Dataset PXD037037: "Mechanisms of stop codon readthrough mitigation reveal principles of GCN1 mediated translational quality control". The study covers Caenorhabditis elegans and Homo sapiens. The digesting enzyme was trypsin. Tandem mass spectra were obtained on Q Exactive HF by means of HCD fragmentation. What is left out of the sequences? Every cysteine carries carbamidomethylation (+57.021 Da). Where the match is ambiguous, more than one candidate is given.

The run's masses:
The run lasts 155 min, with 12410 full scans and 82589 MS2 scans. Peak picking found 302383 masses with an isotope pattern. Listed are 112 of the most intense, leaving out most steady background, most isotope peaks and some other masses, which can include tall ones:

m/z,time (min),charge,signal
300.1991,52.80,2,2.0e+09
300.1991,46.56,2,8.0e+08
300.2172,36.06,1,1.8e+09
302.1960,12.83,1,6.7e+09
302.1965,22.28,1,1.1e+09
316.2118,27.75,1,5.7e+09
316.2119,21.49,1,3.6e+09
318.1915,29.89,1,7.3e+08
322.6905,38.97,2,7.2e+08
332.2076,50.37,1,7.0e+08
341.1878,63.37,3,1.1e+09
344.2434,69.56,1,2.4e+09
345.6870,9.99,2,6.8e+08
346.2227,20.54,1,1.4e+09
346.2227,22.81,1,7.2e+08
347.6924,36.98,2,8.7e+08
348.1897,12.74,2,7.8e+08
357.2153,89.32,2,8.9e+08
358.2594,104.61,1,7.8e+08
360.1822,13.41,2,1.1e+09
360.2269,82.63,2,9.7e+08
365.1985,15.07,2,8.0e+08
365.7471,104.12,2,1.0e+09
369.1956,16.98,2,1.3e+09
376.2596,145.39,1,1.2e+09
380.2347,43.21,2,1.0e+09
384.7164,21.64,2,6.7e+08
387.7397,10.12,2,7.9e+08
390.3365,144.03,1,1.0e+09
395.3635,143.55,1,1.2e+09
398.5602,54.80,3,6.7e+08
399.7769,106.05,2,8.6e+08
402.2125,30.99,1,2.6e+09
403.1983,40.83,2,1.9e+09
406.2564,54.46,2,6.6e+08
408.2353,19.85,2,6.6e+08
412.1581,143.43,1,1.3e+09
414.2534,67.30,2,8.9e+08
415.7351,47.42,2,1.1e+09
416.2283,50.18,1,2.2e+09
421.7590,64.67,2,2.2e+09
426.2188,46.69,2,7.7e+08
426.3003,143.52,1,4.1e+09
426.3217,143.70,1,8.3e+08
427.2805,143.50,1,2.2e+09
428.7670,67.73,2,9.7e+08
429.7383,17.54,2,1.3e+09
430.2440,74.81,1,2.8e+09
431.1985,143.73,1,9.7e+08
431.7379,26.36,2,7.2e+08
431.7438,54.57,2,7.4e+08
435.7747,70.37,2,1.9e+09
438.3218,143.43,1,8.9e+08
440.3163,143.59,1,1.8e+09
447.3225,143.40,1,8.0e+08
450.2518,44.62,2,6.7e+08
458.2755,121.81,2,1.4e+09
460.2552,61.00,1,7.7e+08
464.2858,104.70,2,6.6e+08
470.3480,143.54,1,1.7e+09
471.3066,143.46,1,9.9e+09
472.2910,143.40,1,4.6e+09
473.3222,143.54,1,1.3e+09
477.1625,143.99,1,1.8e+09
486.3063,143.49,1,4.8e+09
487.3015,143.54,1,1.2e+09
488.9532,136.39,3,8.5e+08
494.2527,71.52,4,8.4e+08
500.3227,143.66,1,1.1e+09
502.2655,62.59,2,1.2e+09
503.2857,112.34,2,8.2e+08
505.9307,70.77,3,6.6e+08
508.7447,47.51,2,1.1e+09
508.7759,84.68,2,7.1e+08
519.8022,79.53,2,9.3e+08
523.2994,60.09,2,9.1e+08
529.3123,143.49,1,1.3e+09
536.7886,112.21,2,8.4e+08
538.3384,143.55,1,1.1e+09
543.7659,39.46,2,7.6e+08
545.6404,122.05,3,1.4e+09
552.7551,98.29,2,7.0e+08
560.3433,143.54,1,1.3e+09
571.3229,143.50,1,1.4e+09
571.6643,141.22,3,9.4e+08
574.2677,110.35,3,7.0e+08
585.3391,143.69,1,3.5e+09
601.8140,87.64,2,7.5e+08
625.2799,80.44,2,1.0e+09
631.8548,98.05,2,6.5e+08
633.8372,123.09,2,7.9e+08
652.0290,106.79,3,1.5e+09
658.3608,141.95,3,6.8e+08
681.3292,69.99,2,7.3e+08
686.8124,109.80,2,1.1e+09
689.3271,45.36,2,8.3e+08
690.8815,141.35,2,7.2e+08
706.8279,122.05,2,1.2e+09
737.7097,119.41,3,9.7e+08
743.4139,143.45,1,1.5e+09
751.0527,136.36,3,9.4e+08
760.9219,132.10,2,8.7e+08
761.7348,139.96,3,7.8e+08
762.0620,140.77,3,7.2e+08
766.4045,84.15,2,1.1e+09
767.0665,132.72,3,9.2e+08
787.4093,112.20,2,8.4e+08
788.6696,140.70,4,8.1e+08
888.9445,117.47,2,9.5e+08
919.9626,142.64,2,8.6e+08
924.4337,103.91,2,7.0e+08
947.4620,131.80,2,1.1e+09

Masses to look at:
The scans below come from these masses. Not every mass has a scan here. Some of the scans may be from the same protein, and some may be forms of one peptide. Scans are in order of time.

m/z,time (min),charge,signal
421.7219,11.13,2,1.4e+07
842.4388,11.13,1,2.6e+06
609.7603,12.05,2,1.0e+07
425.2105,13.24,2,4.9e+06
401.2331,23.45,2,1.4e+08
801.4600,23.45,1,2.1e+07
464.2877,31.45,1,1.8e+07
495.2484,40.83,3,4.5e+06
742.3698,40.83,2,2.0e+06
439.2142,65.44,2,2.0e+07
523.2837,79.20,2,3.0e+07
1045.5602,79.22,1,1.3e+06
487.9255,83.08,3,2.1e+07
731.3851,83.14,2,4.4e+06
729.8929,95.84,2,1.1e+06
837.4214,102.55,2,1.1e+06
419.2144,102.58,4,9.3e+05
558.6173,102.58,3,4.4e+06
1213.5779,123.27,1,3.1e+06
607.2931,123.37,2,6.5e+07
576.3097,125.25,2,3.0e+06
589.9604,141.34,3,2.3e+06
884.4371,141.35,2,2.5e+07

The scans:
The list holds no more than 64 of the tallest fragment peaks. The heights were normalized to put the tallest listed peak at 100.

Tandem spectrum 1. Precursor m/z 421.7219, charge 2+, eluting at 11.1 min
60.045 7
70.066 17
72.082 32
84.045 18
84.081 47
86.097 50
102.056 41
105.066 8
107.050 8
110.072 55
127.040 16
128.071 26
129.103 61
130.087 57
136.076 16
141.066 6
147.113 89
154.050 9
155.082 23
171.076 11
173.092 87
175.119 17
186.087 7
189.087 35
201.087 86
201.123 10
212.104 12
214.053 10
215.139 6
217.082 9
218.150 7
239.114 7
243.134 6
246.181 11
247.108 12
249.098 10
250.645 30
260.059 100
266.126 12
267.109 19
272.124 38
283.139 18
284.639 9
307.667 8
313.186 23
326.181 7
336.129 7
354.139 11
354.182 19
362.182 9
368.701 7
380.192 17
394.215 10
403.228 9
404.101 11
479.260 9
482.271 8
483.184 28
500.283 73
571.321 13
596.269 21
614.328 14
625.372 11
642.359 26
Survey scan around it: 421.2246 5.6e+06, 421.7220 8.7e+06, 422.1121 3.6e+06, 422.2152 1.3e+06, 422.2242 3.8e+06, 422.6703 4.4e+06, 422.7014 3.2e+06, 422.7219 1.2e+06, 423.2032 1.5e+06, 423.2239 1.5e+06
Assignments: 147.113 -> y(1); 218.150 -> y(2); 403.228 -> y(5); 500.283 -> y(6); 250.645 -> y(6)++; 571.321 -> y(7); 642.359 -> y(8); 201.087 -> b(2); 272.124 -> b(3); 129.103 -> y(1)-H2O; 130.087 -> y(1)-NH3; 201.123 -> y(2)-NH3; 173.092 -> a(2); 186.087 -> GGA internal; 212.104 -> PGG internal; 283.139 -> APGG internal; 70.066 -> P immonium; 84.045 -> E-H2O immonium; 84.081 -> K-NH3 immonium; 102.056 -> E immonium
Putative peptide: AEAAPGGAAK
Assignment confidence: 99%
Alternatives: none

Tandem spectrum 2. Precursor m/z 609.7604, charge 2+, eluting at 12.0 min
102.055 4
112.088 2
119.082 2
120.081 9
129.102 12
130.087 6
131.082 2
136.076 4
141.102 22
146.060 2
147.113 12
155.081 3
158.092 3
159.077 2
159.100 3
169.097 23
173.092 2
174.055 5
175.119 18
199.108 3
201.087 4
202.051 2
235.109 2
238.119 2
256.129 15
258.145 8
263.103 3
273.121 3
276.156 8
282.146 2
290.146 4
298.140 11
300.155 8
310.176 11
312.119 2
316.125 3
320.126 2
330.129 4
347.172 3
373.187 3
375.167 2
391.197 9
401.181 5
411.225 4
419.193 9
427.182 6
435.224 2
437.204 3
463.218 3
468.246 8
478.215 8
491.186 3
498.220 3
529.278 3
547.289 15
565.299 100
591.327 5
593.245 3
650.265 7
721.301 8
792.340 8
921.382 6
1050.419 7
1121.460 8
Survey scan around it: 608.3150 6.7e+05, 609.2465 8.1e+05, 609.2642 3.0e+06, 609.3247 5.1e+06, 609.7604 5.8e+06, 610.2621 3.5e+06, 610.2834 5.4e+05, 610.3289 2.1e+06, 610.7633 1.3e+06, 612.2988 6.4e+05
Assignments: 147.113 -> y(1); 276.156 -> y(2); 478.215 -> y(4); 593.245 -> y(5); 650.265 -> y(6); 721.301 -> y(7); 792.340 -> y(8); 921.382 -> y(9); 1050.419 -> y(10); 1121.460 -> y(11); 169.097 -> b(2); 298.140 -> b(3); 427.182 -> b(4); 498.220 -> b(5); 129.102 -> y(1)-H2O; 130.087 -> y(1)-NH3; 258.145 -> y(2)-H2O; 141.102 -> a(2); 312.119 -> AEE-H2O internal; 330.129 -> AEE internal; 102.055 -> E immonium
Putative peptide: PAEEAAGDSDEK
Assignment confidence: 99%
Alternatives: none

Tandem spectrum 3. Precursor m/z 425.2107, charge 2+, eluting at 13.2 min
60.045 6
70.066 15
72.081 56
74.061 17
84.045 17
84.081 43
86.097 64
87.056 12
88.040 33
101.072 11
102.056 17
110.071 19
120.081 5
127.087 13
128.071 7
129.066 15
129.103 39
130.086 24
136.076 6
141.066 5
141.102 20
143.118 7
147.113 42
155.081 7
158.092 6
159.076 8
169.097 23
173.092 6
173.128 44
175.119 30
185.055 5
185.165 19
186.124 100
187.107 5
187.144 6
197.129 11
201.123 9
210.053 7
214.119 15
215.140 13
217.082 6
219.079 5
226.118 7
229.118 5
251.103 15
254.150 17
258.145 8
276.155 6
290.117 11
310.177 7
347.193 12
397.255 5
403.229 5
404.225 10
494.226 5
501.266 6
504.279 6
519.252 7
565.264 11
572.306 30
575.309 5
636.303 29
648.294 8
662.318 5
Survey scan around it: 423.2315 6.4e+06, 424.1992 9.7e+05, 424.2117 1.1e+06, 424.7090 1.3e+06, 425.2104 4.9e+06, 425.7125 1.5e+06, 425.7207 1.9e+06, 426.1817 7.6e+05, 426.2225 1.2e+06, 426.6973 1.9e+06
Assignments: 147.113 -> y(1); 276.155 -> y(2); 347.193 -> y(3); 494.226 -> y(4); 565.264 -> y(5); 636.303 -> y(6); 214.119 -> b(2); 129.103 -> y(1)-H2O; 130.086 -> y(1)-NH3; 258.145 -> y(2)-H2O; 501.266 -> y(5)-CH4SO; 572.306 -> y(6)-CH4SO; 87.056 -> a(1); 186.124 -> a(2); 290.117 -> AAM(ox) internal; 72.081 -> V immonium; 84.045 -> E-H2O immonium; 84.081 -> K-NH3 immonium; 102.056 -> E immonium
Putative peptide: NVAAM(ox)AEK
Assignment confidence: 99%
Alternatives: none

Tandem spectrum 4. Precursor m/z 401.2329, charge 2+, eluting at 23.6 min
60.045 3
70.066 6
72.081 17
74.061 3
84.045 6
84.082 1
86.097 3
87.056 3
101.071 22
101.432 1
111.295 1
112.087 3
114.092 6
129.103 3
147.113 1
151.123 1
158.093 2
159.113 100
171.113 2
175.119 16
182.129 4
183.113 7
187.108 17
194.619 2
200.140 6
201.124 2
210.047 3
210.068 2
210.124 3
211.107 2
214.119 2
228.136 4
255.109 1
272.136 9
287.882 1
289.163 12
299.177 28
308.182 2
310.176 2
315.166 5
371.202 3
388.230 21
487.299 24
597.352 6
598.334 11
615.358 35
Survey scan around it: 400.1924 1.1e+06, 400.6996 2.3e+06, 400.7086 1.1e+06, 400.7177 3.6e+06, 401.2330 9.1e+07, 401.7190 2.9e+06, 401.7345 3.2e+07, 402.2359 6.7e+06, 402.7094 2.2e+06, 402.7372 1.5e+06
Assignments: 175.119 -> y(1); 289.163 -> y(2); 388.230 -> y(3); 487.299 -> y(4); 615.358 -> y(5); 308.182 -> y(5)++; 187.108 -> b(2); 315.166 -> b(3); 158.093 -> y(1)-NH3; 272.136 -> y(2)-NH3; 371.202 -> y(3)-NH3; 598.334 -> y(5)-NH3; 60.045 -> a(1); 159.113 -> a(2); 200.140 -> VQ-CO internal; 214.119 -> VN internal; 228.136 -> VQ internal; 72.081 -> V immonium; 84.045 -> Q-NH3 immonium; 87.056 -> N immonium; 101.071 -> Q immonium; 112.087 -> R-NH3 immonium
Putative peptide: SVQVVNR
Assignment confidence: 98%
Alternatives: none

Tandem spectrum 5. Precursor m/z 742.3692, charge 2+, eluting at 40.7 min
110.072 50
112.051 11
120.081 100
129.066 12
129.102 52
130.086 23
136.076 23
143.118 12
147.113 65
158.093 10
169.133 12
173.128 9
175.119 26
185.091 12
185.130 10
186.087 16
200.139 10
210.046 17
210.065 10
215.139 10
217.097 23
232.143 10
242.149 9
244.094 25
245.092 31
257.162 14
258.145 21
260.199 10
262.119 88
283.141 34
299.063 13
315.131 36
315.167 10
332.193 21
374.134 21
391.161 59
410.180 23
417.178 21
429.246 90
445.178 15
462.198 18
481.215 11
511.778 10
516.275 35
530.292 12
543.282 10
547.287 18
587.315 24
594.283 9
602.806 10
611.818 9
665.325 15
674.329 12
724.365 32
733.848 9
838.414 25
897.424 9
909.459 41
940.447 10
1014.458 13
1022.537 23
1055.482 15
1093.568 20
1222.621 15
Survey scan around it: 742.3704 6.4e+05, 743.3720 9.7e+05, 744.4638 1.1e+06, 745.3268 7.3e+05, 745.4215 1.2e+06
Assignments: 147.113 -> y(1); 332.193 -> y(3); 429.246 -> y(4); 516.275 -> y(5); 587.315 -> y(6); 724.365 -> y(7); 838.414 -> y(8); 909.459 -> y(9); 1022.537 -> y(10); 511.778 -> y(10)++; 1093.568 -> y(11); 547.287 -> y(11)++; 1222.621 -> y(12); 611.818 -> y(12)++; 262.119 -> b(2); 391.161 -> b(3); 462.198 -> b(4); 897.424 -> b(8); 1055.482 -> b(10); 129.102 -> y(1)-H2O; 130.086 -> y(1)-NH3; 257.162 -> y(2)-H2O; 258.145 -> y(2)-NH3; 315.167 -> y(3)-NH3; 602.806 -> y(12)-H2O++; 245.092 -> b(2)-NH3; 374.134 -> b(3)-NH3; 445.178 -> b(4)-NH3; 733.848 -> precursor-NH3++; 158.093 -> AN-CO internal; 185.091 -> SP internal; 185.130 -> AL internal; 186.087 -> AN internal; 244.094 -> NE internal; 283.141 -> PGQ internal; 315.131 -> NEA internal; 410.180 -> NHAS internal; 110.072 -> H immonium; 120.081 -> F immonium
Putative peptide: FNEALANHASPGQK
Assignment confidence: 99%
Alternatives: none

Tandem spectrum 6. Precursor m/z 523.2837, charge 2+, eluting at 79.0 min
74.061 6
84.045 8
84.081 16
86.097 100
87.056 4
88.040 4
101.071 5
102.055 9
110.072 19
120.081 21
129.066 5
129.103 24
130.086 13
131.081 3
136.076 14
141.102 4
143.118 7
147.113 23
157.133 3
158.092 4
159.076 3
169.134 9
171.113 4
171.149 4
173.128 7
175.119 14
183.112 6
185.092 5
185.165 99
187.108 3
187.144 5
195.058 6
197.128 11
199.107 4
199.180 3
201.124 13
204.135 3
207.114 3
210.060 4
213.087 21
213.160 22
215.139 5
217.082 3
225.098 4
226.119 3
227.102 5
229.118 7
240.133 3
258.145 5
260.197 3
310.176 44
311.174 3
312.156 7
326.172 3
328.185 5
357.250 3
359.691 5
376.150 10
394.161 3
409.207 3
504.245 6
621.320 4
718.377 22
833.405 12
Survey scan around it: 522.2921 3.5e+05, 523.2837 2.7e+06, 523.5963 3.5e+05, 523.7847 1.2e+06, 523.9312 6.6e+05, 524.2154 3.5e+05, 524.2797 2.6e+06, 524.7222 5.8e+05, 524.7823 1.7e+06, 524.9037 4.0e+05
Assignments: 147.113 -> y(1); 310.176 -> y(2); 621.320 -> y(5); 718.377 -> y(6); 359.691 -> y(6)++; 833.405 -> y(7); 213.160 -> b(2); 328.185 -> b(3); 129.103 -> y(1)-H2O; 130.086 -> y(1)-NH3; 504.245 -> y(4)-H2O; 185.165 -> a(2); 169.134 -> PV-CO internal; 185.092 -> DP-CO internal; 197.128 -> PV internal; 201.124 -> ID-CO internal; 213.087 -> DP internal; 229.118 -> ID internal; 312.156 -> DPV internal; 326.172 -> IDP internal; 376.150 -> PDY internal; 409.207 -> DPVP internal; 84.081 -> K-NH3 immonium; 86.097 -> L/I immonium; 88.040 -> D immonium; 136.076 -> Y immonium
Putative peptide: VIDPVPDYK
Assignment confidence: 99%
Alternatives: none

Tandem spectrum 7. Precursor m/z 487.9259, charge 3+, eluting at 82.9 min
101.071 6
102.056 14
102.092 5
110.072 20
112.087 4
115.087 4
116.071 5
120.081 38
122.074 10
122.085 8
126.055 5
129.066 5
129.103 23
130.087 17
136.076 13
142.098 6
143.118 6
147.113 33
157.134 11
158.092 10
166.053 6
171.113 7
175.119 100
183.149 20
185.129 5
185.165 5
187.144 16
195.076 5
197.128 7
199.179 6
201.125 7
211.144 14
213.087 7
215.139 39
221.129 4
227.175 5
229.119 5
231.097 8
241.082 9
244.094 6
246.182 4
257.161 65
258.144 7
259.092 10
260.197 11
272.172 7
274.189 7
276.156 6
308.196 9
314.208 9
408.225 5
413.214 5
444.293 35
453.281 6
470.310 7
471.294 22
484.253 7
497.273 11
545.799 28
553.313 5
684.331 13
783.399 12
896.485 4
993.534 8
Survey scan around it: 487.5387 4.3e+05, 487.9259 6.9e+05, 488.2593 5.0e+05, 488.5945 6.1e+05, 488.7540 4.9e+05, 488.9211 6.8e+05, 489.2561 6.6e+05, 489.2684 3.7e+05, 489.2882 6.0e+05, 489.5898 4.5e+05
Assignments: 147.113 -> y(1); 276.156 -> y(2); 413.214 -> y(3); 484.253 -> y(4); 684.331 -> y(6); 783.399 -> y(7); 896.485 -> y(8); 993.534 -> y(9); 497.273 -> y(9)++; 545.799 -> y(10)++; 259.092 -> b(2); 129.103 -> y(1)-H2O; 130.087 -> y(1)-NH3; 258.144 -> y(2)-H2O; 241.082 -> b(2)-H2O; 102.056 -> a(1); 231.097 -> a(2); 308.196 -> IPP internal; 110.072 -> H immonium
Putative peptide: EEIPPLVAEAHEK
Assignment confidence: 99%
Alternatives: none

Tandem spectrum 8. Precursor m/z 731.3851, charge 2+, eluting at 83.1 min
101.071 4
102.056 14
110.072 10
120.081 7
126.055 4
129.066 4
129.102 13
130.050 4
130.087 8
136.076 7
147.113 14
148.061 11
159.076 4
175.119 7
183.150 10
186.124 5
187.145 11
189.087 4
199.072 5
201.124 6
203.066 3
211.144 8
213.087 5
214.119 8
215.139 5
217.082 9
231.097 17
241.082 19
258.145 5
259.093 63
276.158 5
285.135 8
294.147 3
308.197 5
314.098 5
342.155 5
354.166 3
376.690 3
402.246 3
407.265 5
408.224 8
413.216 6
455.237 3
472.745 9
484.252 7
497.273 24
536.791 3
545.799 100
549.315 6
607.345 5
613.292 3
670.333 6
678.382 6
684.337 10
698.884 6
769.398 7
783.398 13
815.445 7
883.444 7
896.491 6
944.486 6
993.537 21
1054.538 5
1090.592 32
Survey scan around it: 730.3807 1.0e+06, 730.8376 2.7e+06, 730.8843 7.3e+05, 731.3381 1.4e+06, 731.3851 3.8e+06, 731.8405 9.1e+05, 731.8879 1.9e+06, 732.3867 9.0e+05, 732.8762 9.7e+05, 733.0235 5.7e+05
The same neutral mass as scan 7, in a different charge state and at about the same time. The peaks in common include scan 7's y(3), y(4), y(6), y(7), y(8), y(9), y(9)++ and y(10)++.
Assignments: 147.113 -> y(1); 276.158 -> y(2); 413.216 -> y(3); 484.252 -> y(4); 613.292 -> y(5); 684.337 -> y(6); 783.398 -> y(7); 896.491 -> y(8); 993.537 -> y(9); 497.273 -> y(9)++; 1090.592 -> y(10); 545.799 -> y(10)++; 259.093 -> b(2); 129.102 -> y(1)-H2O; 130.087 -> y(1)-NH3; 258.145 -> y(2)-H2O; 536.791 -> y(10)-H2O++; 241.082 -> b(2)-H2O; 354.166 -> b(3)-H2O; 102.056 -> a(1); 231.097 -> a(2); 183.150 -> IP-CO internal; 211.144 -> IP internal; 308.197 -> IPP internal; 407.265 -> PPLV internal; 607.345 -> PPLVAE internal; 110.072 -> H immonium
Putative peptide: EEIPPLVAEAHEK
Assignment confidence: 99%
Alternatives: none

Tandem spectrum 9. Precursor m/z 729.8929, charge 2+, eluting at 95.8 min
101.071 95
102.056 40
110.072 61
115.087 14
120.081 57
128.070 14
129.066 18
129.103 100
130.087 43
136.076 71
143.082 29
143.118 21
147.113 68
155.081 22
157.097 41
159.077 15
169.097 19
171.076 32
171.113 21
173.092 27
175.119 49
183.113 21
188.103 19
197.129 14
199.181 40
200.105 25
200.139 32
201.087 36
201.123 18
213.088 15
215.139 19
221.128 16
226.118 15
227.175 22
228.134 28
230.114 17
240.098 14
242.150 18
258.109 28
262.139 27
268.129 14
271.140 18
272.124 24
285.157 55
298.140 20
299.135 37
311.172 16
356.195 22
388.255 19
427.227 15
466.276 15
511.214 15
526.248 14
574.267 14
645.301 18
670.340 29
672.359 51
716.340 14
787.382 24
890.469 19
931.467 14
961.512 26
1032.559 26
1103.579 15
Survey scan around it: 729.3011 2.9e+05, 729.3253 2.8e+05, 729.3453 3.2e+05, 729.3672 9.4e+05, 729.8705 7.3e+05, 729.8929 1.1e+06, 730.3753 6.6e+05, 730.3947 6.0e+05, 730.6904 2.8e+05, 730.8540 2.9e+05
Assignments: 147.113 -> y(1); 388.255 -> y(4); 890.469 -> y(9); 961.512 -> y(10); 1032.559 -> y(11); 1103.579 -> y(12); 157.097 -> b(2); 285.157 -> b(3); 356.195 -> b(4); 427.227 -> b(5); 130.087 -> y(1)-NH3; 268.129 -> b(3)-NH3; 129.103 -> a(2); 230.114 -> AAS internal; 242.150 -> AAV internal; 271.140 -> QAA internal; 101.071 -> Q immonium
Putative peptide: GVQAAAASCLAAAAVK
Assignment confidence: 99%
Alternatives: none

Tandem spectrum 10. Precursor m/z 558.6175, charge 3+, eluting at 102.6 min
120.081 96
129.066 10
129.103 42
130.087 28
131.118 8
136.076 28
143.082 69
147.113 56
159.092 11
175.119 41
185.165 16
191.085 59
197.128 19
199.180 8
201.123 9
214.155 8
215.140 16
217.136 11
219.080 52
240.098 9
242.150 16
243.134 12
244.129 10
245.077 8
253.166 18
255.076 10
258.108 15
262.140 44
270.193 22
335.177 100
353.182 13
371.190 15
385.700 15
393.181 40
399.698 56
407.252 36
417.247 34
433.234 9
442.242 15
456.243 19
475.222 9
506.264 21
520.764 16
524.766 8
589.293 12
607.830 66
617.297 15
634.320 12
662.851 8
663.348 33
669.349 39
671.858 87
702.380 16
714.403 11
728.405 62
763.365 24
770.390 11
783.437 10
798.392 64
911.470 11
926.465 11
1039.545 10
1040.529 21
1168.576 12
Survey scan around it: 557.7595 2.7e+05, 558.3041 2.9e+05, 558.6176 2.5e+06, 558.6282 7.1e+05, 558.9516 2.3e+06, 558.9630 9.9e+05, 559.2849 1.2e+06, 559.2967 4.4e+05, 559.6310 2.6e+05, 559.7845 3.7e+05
Assignments: 147.113 -> y(1); 262.140 -> y(2); 393.181 -> y(3); 506.264 -> y(4); 634.320 -> y(5); 763.365 -> y(6); 270.193 -> b(2); 407.252 -> b(3); 669.349 -> b(5); 335.177 -> b(5)++; 798.392 -> b(6); 399.698 -> b(6)++; 911.470 -> b(7); 456.243 -> b(7)++; 520.764 -> b(8)++; 1168.576 -> b(9); 129.103 -> y(1)-H2O; 130.087 -> y(1)-NH3; 244.129 -> y(2)-H2O; 617.297 -> y(5)-NH3; 253.166 -> b(2)-NH3; 770.390 -> a(6); 214.155 -> QI-CO internal; 215.140 -> EL-CO internal; 240.098 -> EQ-H2O internal; 242.150 -> QI internal; 243.134 -> EL internal; 245.077 -> DE internal; 258.108 -> EQ internal; 353.182 -> LEQ-H2O internal; 371.190 -> LEQ internal; 120.081 -> F immonium
Putative peptide: LRHFDELEQIMDK
Assignment confidence: 99%
Alternatives: none

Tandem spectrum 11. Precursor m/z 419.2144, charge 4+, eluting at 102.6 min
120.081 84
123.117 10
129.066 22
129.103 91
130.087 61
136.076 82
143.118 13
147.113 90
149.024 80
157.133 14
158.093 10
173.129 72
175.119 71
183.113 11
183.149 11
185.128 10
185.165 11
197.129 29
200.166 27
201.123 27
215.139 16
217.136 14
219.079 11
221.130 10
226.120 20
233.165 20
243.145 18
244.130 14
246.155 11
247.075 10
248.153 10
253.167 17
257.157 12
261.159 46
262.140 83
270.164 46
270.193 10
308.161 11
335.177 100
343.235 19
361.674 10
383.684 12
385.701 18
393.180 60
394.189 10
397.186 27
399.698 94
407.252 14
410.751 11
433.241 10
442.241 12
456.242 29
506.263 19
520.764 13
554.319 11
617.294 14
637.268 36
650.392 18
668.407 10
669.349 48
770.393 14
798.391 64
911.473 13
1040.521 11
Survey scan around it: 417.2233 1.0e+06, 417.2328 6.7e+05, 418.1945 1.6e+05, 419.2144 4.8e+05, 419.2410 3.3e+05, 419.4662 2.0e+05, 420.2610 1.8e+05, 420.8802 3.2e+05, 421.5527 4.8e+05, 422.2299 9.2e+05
Same neutral mass as scan 10, at another charge and at about the same time. Shared peaks include that scan's b(6)++, b(7), b(7)++, b(8)++, y(1), y(2), y(3) and y(4).
Assignments: 147.113 -> y(1); 262.140 -> y(2); 393.180 -> y(3); 506.263 -> y(4); 270.193 -> b(2); 407.252 -> b(3); 554.319 -> b(4); 669.349 -> b(5); 335.177 -> b(5)++; 798.391 -> b(6); 399.698 -> b(6)++; 911.473 -> b(7); 456.242 -> b(7)++; 1040.521 -> b(8); 520.764 -> b(8)++; 129.103 -> y(1)-H2O; 130.087 -> y(1)-NH3; 244.130 -> y(2)-H2O; 617.294 -> y(5)-NH3; 253.167 -> b(2)-NH3; 770.393 -> a(6); 219.079 -> MD-CO internal; 247.075 -> MD internal; 120.081 -> F immonium
Putative peptide: LRHFDELEQIMDK
Assignment confidence: 99%
Alternatives: none

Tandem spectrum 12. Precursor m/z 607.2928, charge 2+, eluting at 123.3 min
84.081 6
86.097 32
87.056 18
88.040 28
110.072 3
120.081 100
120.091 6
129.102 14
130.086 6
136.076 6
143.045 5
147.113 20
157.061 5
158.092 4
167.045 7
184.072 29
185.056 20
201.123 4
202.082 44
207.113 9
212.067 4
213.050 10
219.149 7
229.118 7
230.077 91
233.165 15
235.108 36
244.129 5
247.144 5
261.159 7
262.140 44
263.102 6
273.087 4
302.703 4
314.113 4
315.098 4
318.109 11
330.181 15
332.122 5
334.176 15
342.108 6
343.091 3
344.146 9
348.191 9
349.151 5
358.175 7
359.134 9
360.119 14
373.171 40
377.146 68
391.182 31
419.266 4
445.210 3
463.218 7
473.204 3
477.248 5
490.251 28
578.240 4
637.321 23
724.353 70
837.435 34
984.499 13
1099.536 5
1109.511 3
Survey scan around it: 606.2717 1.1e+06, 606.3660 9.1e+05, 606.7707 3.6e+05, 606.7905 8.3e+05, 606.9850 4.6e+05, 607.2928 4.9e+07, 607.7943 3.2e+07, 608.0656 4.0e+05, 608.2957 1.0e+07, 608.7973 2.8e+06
Assignments: 147.113 -> y(1); 262.140 -> y(2); 391.182 -> y(3); 490.251 -> y(4); 637.321 -> y(5); 724.353 -> y(6); 837.435 -> y(7); 984.499 -> y(8); 1099.536 -> y(9); 230.077 -> b(2); 377.146 -> b(3); 129.102 -> y(1)-H2O; 130.086 -> y(1)-NH3; 244.129 -> y(2)-H2O; 373.171 -> y(3)-H2O; 212.067 -> b(2)-H2O; 213.050 -> b(2)-NH3; 359.134 -> b(3)-H2O; 360.119 -> b(3)-NH3; 473.204 -> b(4)-NH3; 87.056 -> a(1); 202.082 -> a(2); 349.151 -> a(3); 201.123 -> IS internal; 207.113 -> SF-CO internal; 219.149 -> FV-CO internal; 229.118 -> VE internal; 233.165 -> FI-CO internal; 235.108 -> SF internal; 247.144 -> FV internal; 261.159 -> FI internal; 263.102 -> DF internal; 330.181 -> FIS-H2O internal; 334.176 -> SFV internal; 344.146 -> VED internal; 348.191 -> FIS internal; 463.218 -> DFIS internal; 84.081 -> K-NH3 immonium; 86.097 -> L/I immonium; 88.040 -> D immonium; 120.081 -> F immonium
Putative peptide: NDFISFVEDK
Assignment confidence: 99%
Alternatives: none

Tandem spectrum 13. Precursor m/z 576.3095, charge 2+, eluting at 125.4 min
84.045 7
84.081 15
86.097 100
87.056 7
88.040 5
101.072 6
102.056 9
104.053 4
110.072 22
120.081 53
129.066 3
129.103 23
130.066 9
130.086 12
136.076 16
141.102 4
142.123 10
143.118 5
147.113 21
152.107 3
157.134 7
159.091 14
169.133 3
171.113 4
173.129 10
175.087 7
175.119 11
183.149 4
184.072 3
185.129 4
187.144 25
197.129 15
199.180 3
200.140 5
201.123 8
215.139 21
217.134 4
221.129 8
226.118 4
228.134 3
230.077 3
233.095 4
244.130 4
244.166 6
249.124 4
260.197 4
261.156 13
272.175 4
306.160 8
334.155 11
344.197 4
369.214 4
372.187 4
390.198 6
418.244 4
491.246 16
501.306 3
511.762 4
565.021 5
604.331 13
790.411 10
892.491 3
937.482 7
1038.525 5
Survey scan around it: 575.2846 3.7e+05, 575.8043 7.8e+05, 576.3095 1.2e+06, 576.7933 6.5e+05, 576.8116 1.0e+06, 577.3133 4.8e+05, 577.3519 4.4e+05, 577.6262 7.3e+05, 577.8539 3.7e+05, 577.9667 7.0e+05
Assignments: 147.113 -> y(1); 261.156 -> y(2); 390.198 -> y(3); 491.246 -> y(4); 604.331 -> y(5); 790.411 -> y(6); 937.482 -> y(7); 1038.525 -> y(8); 215.139 -> b(2); 129.103 -> y(1)-H2O; 130.086 -> y(1)-NH3; 244.130 -> y(2)-NH3; 372.187 -> y(3)-H2O; 197.129 -> b(2)-H2O; 344.197 -> b(3)-H2O; 187.144 -> a(2); 221.129 -> TF-CO internal; 249.124 -> TF internal; 306.160 -> FW-CO internal; 334.155 -> FW internal; 84.045 -> E-H2O immonium; 84.081 -> K-NH3 immonium; 86.097 -> L/I immonium; 87.056 -> N immonium; 102.056 -> E immonium; 120.081 -> F immonium; 159.091 -> W immonium
Putative peptide: ITFWLTENK
Assignment confidence: 99%
Alternatives: none

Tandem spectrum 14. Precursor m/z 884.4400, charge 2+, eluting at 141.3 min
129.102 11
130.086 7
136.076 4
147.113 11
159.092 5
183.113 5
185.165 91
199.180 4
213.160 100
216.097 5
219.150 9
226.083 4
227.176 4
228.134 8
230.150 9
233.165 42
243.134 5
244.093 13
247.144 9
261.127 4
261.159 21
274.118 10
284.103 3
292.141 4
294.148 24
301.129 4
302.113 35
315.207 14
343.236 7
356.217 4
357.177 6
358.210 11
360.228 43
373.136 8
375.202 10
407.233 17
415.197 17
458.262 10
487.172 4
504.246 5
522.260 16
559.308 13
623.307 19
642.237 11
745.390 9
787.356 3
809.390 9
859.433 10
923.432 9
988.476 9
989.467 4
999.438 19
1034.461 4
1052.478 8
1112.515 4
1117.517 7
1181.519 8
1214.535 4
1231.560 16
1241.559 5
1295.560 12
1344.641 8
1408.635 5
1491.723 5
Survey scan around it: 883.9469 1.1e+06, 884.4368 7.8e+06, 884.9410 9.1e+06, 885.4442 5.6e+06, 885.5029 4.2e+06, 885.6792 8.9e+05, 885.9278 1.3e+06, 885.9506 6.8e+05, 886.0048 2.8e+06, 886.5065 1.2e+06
Assignments: 147.113 -> y(1); 294.148 -> y(2); 407.233 -> y(3); 522.260 -> y(4); 623.307 -> y(5); 809.390 -> y(6); 923.432 -> y(7); 1052.478 -> y(8); 1181.519 -> y(9); 1295.560 -> y(10); 1408.635 -> y(11); 213.160 -> b(2); 360.228 -> b(3); 129.102 -> y(1)-H2O; 130.086 -> y(1)-NH3; 230.150 -> y(2)-CH4SO; 343.236 -> y(3)-CH4SO; 458.262 -> y(4)-CH4SO; 504.246 -> y(4)-H2O; 559.308 -> y(5)-CH4SO; 745.390 -> y(6)-CH4SO; 859.433 -> y(7)-CH4SO; 988.476 -> y(8)-CH4SO; 1034.461 -> y(8)-H2O; 1117.517 -> y(9)-CH4SO; 1231.560 -> y(10)-CH4SO; 1344.641 -> y(11)-CH4SO; 1491.723 -> y(12)-CH4SO; 185.165 -> a(2); 216.097 -> NE-CO internal; 219.150 -> VF-CO internal; 226.083 -> NE-H2O internal; 228.134 -> LN internal; 233.165 -> FL-CO internal; 244.093 -> NE internal; 247.144 -> VF internal; 261.127 -> LM(ox) internal; 261.159 -> FL internal; 301.129 -> NW internal; 357.177 -> LNE internal; 373.136 -> NEE internal; 375.202 -> FLN internal; 159.092 -> W immonium
Putative peptide: LVFLNEENWTDLM(ox)K
Assignment confidence: 99%
Alternatives: none

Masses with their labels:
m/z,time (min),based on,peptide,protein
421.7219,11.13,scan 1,AEAAPGGAAK,swsn-1
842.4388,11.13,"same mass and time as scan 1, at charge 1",AEAAPGGAAK,swsn-1
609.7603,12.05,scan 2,PAEEAAGDSDEK,swsn-1
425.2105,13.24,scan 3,NVAAM(ox)AEK,swsn-1
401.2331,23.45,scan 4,SVQVVNR,rpl-24
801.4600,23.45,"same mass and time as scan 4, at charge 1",SVQVVNR,rpl-24
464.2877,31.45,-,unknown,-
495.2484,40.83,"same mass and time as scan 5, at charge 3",FNEALANHASPGQK,SRP54-type proteins GTP-binding domain-containing protein (G4RYA5)
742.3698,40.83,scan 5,FNEALANHASPGQK,SRP54-type proteins GTP-binding domain-containing protein (G4RYA5)
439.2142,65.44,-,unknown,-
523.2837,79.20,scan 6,VIDPVPDYK,dpy-11
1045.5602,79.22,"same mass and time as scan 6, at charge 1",VIDPVPDYK,dpy-11
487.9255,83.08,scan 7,EEIPPLVAEAHEK,swsn-1
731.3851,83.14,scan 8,EEIPPLVAEAHEK,swsn-1
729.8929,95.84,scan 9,GVQAAAASCLAAAAVK,swsn-1
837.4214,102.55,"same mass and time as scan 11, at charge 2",LRHFDELEQIMDK,swsn-1
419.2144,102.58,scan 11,LRHFDELEQIMDK,swsn-1
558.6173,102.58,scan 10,LRHFDELEQIMDK,swsn-1
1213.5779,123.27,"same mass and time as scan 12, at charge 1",NDFISFVEDK,dpy-11
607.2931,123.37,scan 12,NDFISFVEDK,dpy-11
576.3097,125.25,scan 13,ITFWLTENK,SRP54-type proteins GTP-binding domain-containing protein (G4RYA5)
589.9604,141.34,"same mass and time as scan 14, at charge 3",LVFLNEENWTDLM(ox)K,dpy-11
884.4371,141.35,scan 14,LVFLNEENWTDLM(ox)K,dpy-11

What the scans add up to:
- Scans 1, 2, 3, 7, 8, 9, 10 and 11: 6 peptides of SWI/SNF complex subunit SMARCC2 (swsn-1, H8ESF3). These scans cover residues 314-323, 375-395, 412-423, 445-460 and 491-503 of its 792 residues.
- Scans 5 and 13: 2 peptides of SRP54-type proteins GTP-binding domain-containing protein (CELE_F38A1.8, G4RYA5). These scans cover residues 432-440 and 553-566 of its 625 residues.
- Scans 6, 12 and 14: 3 peptides of Thioredoxin-related transmembrane protein 1 (dpy-11, G5EC91). These scans cover residues 26-39, 116-125 and 129-137 of its 246 residues.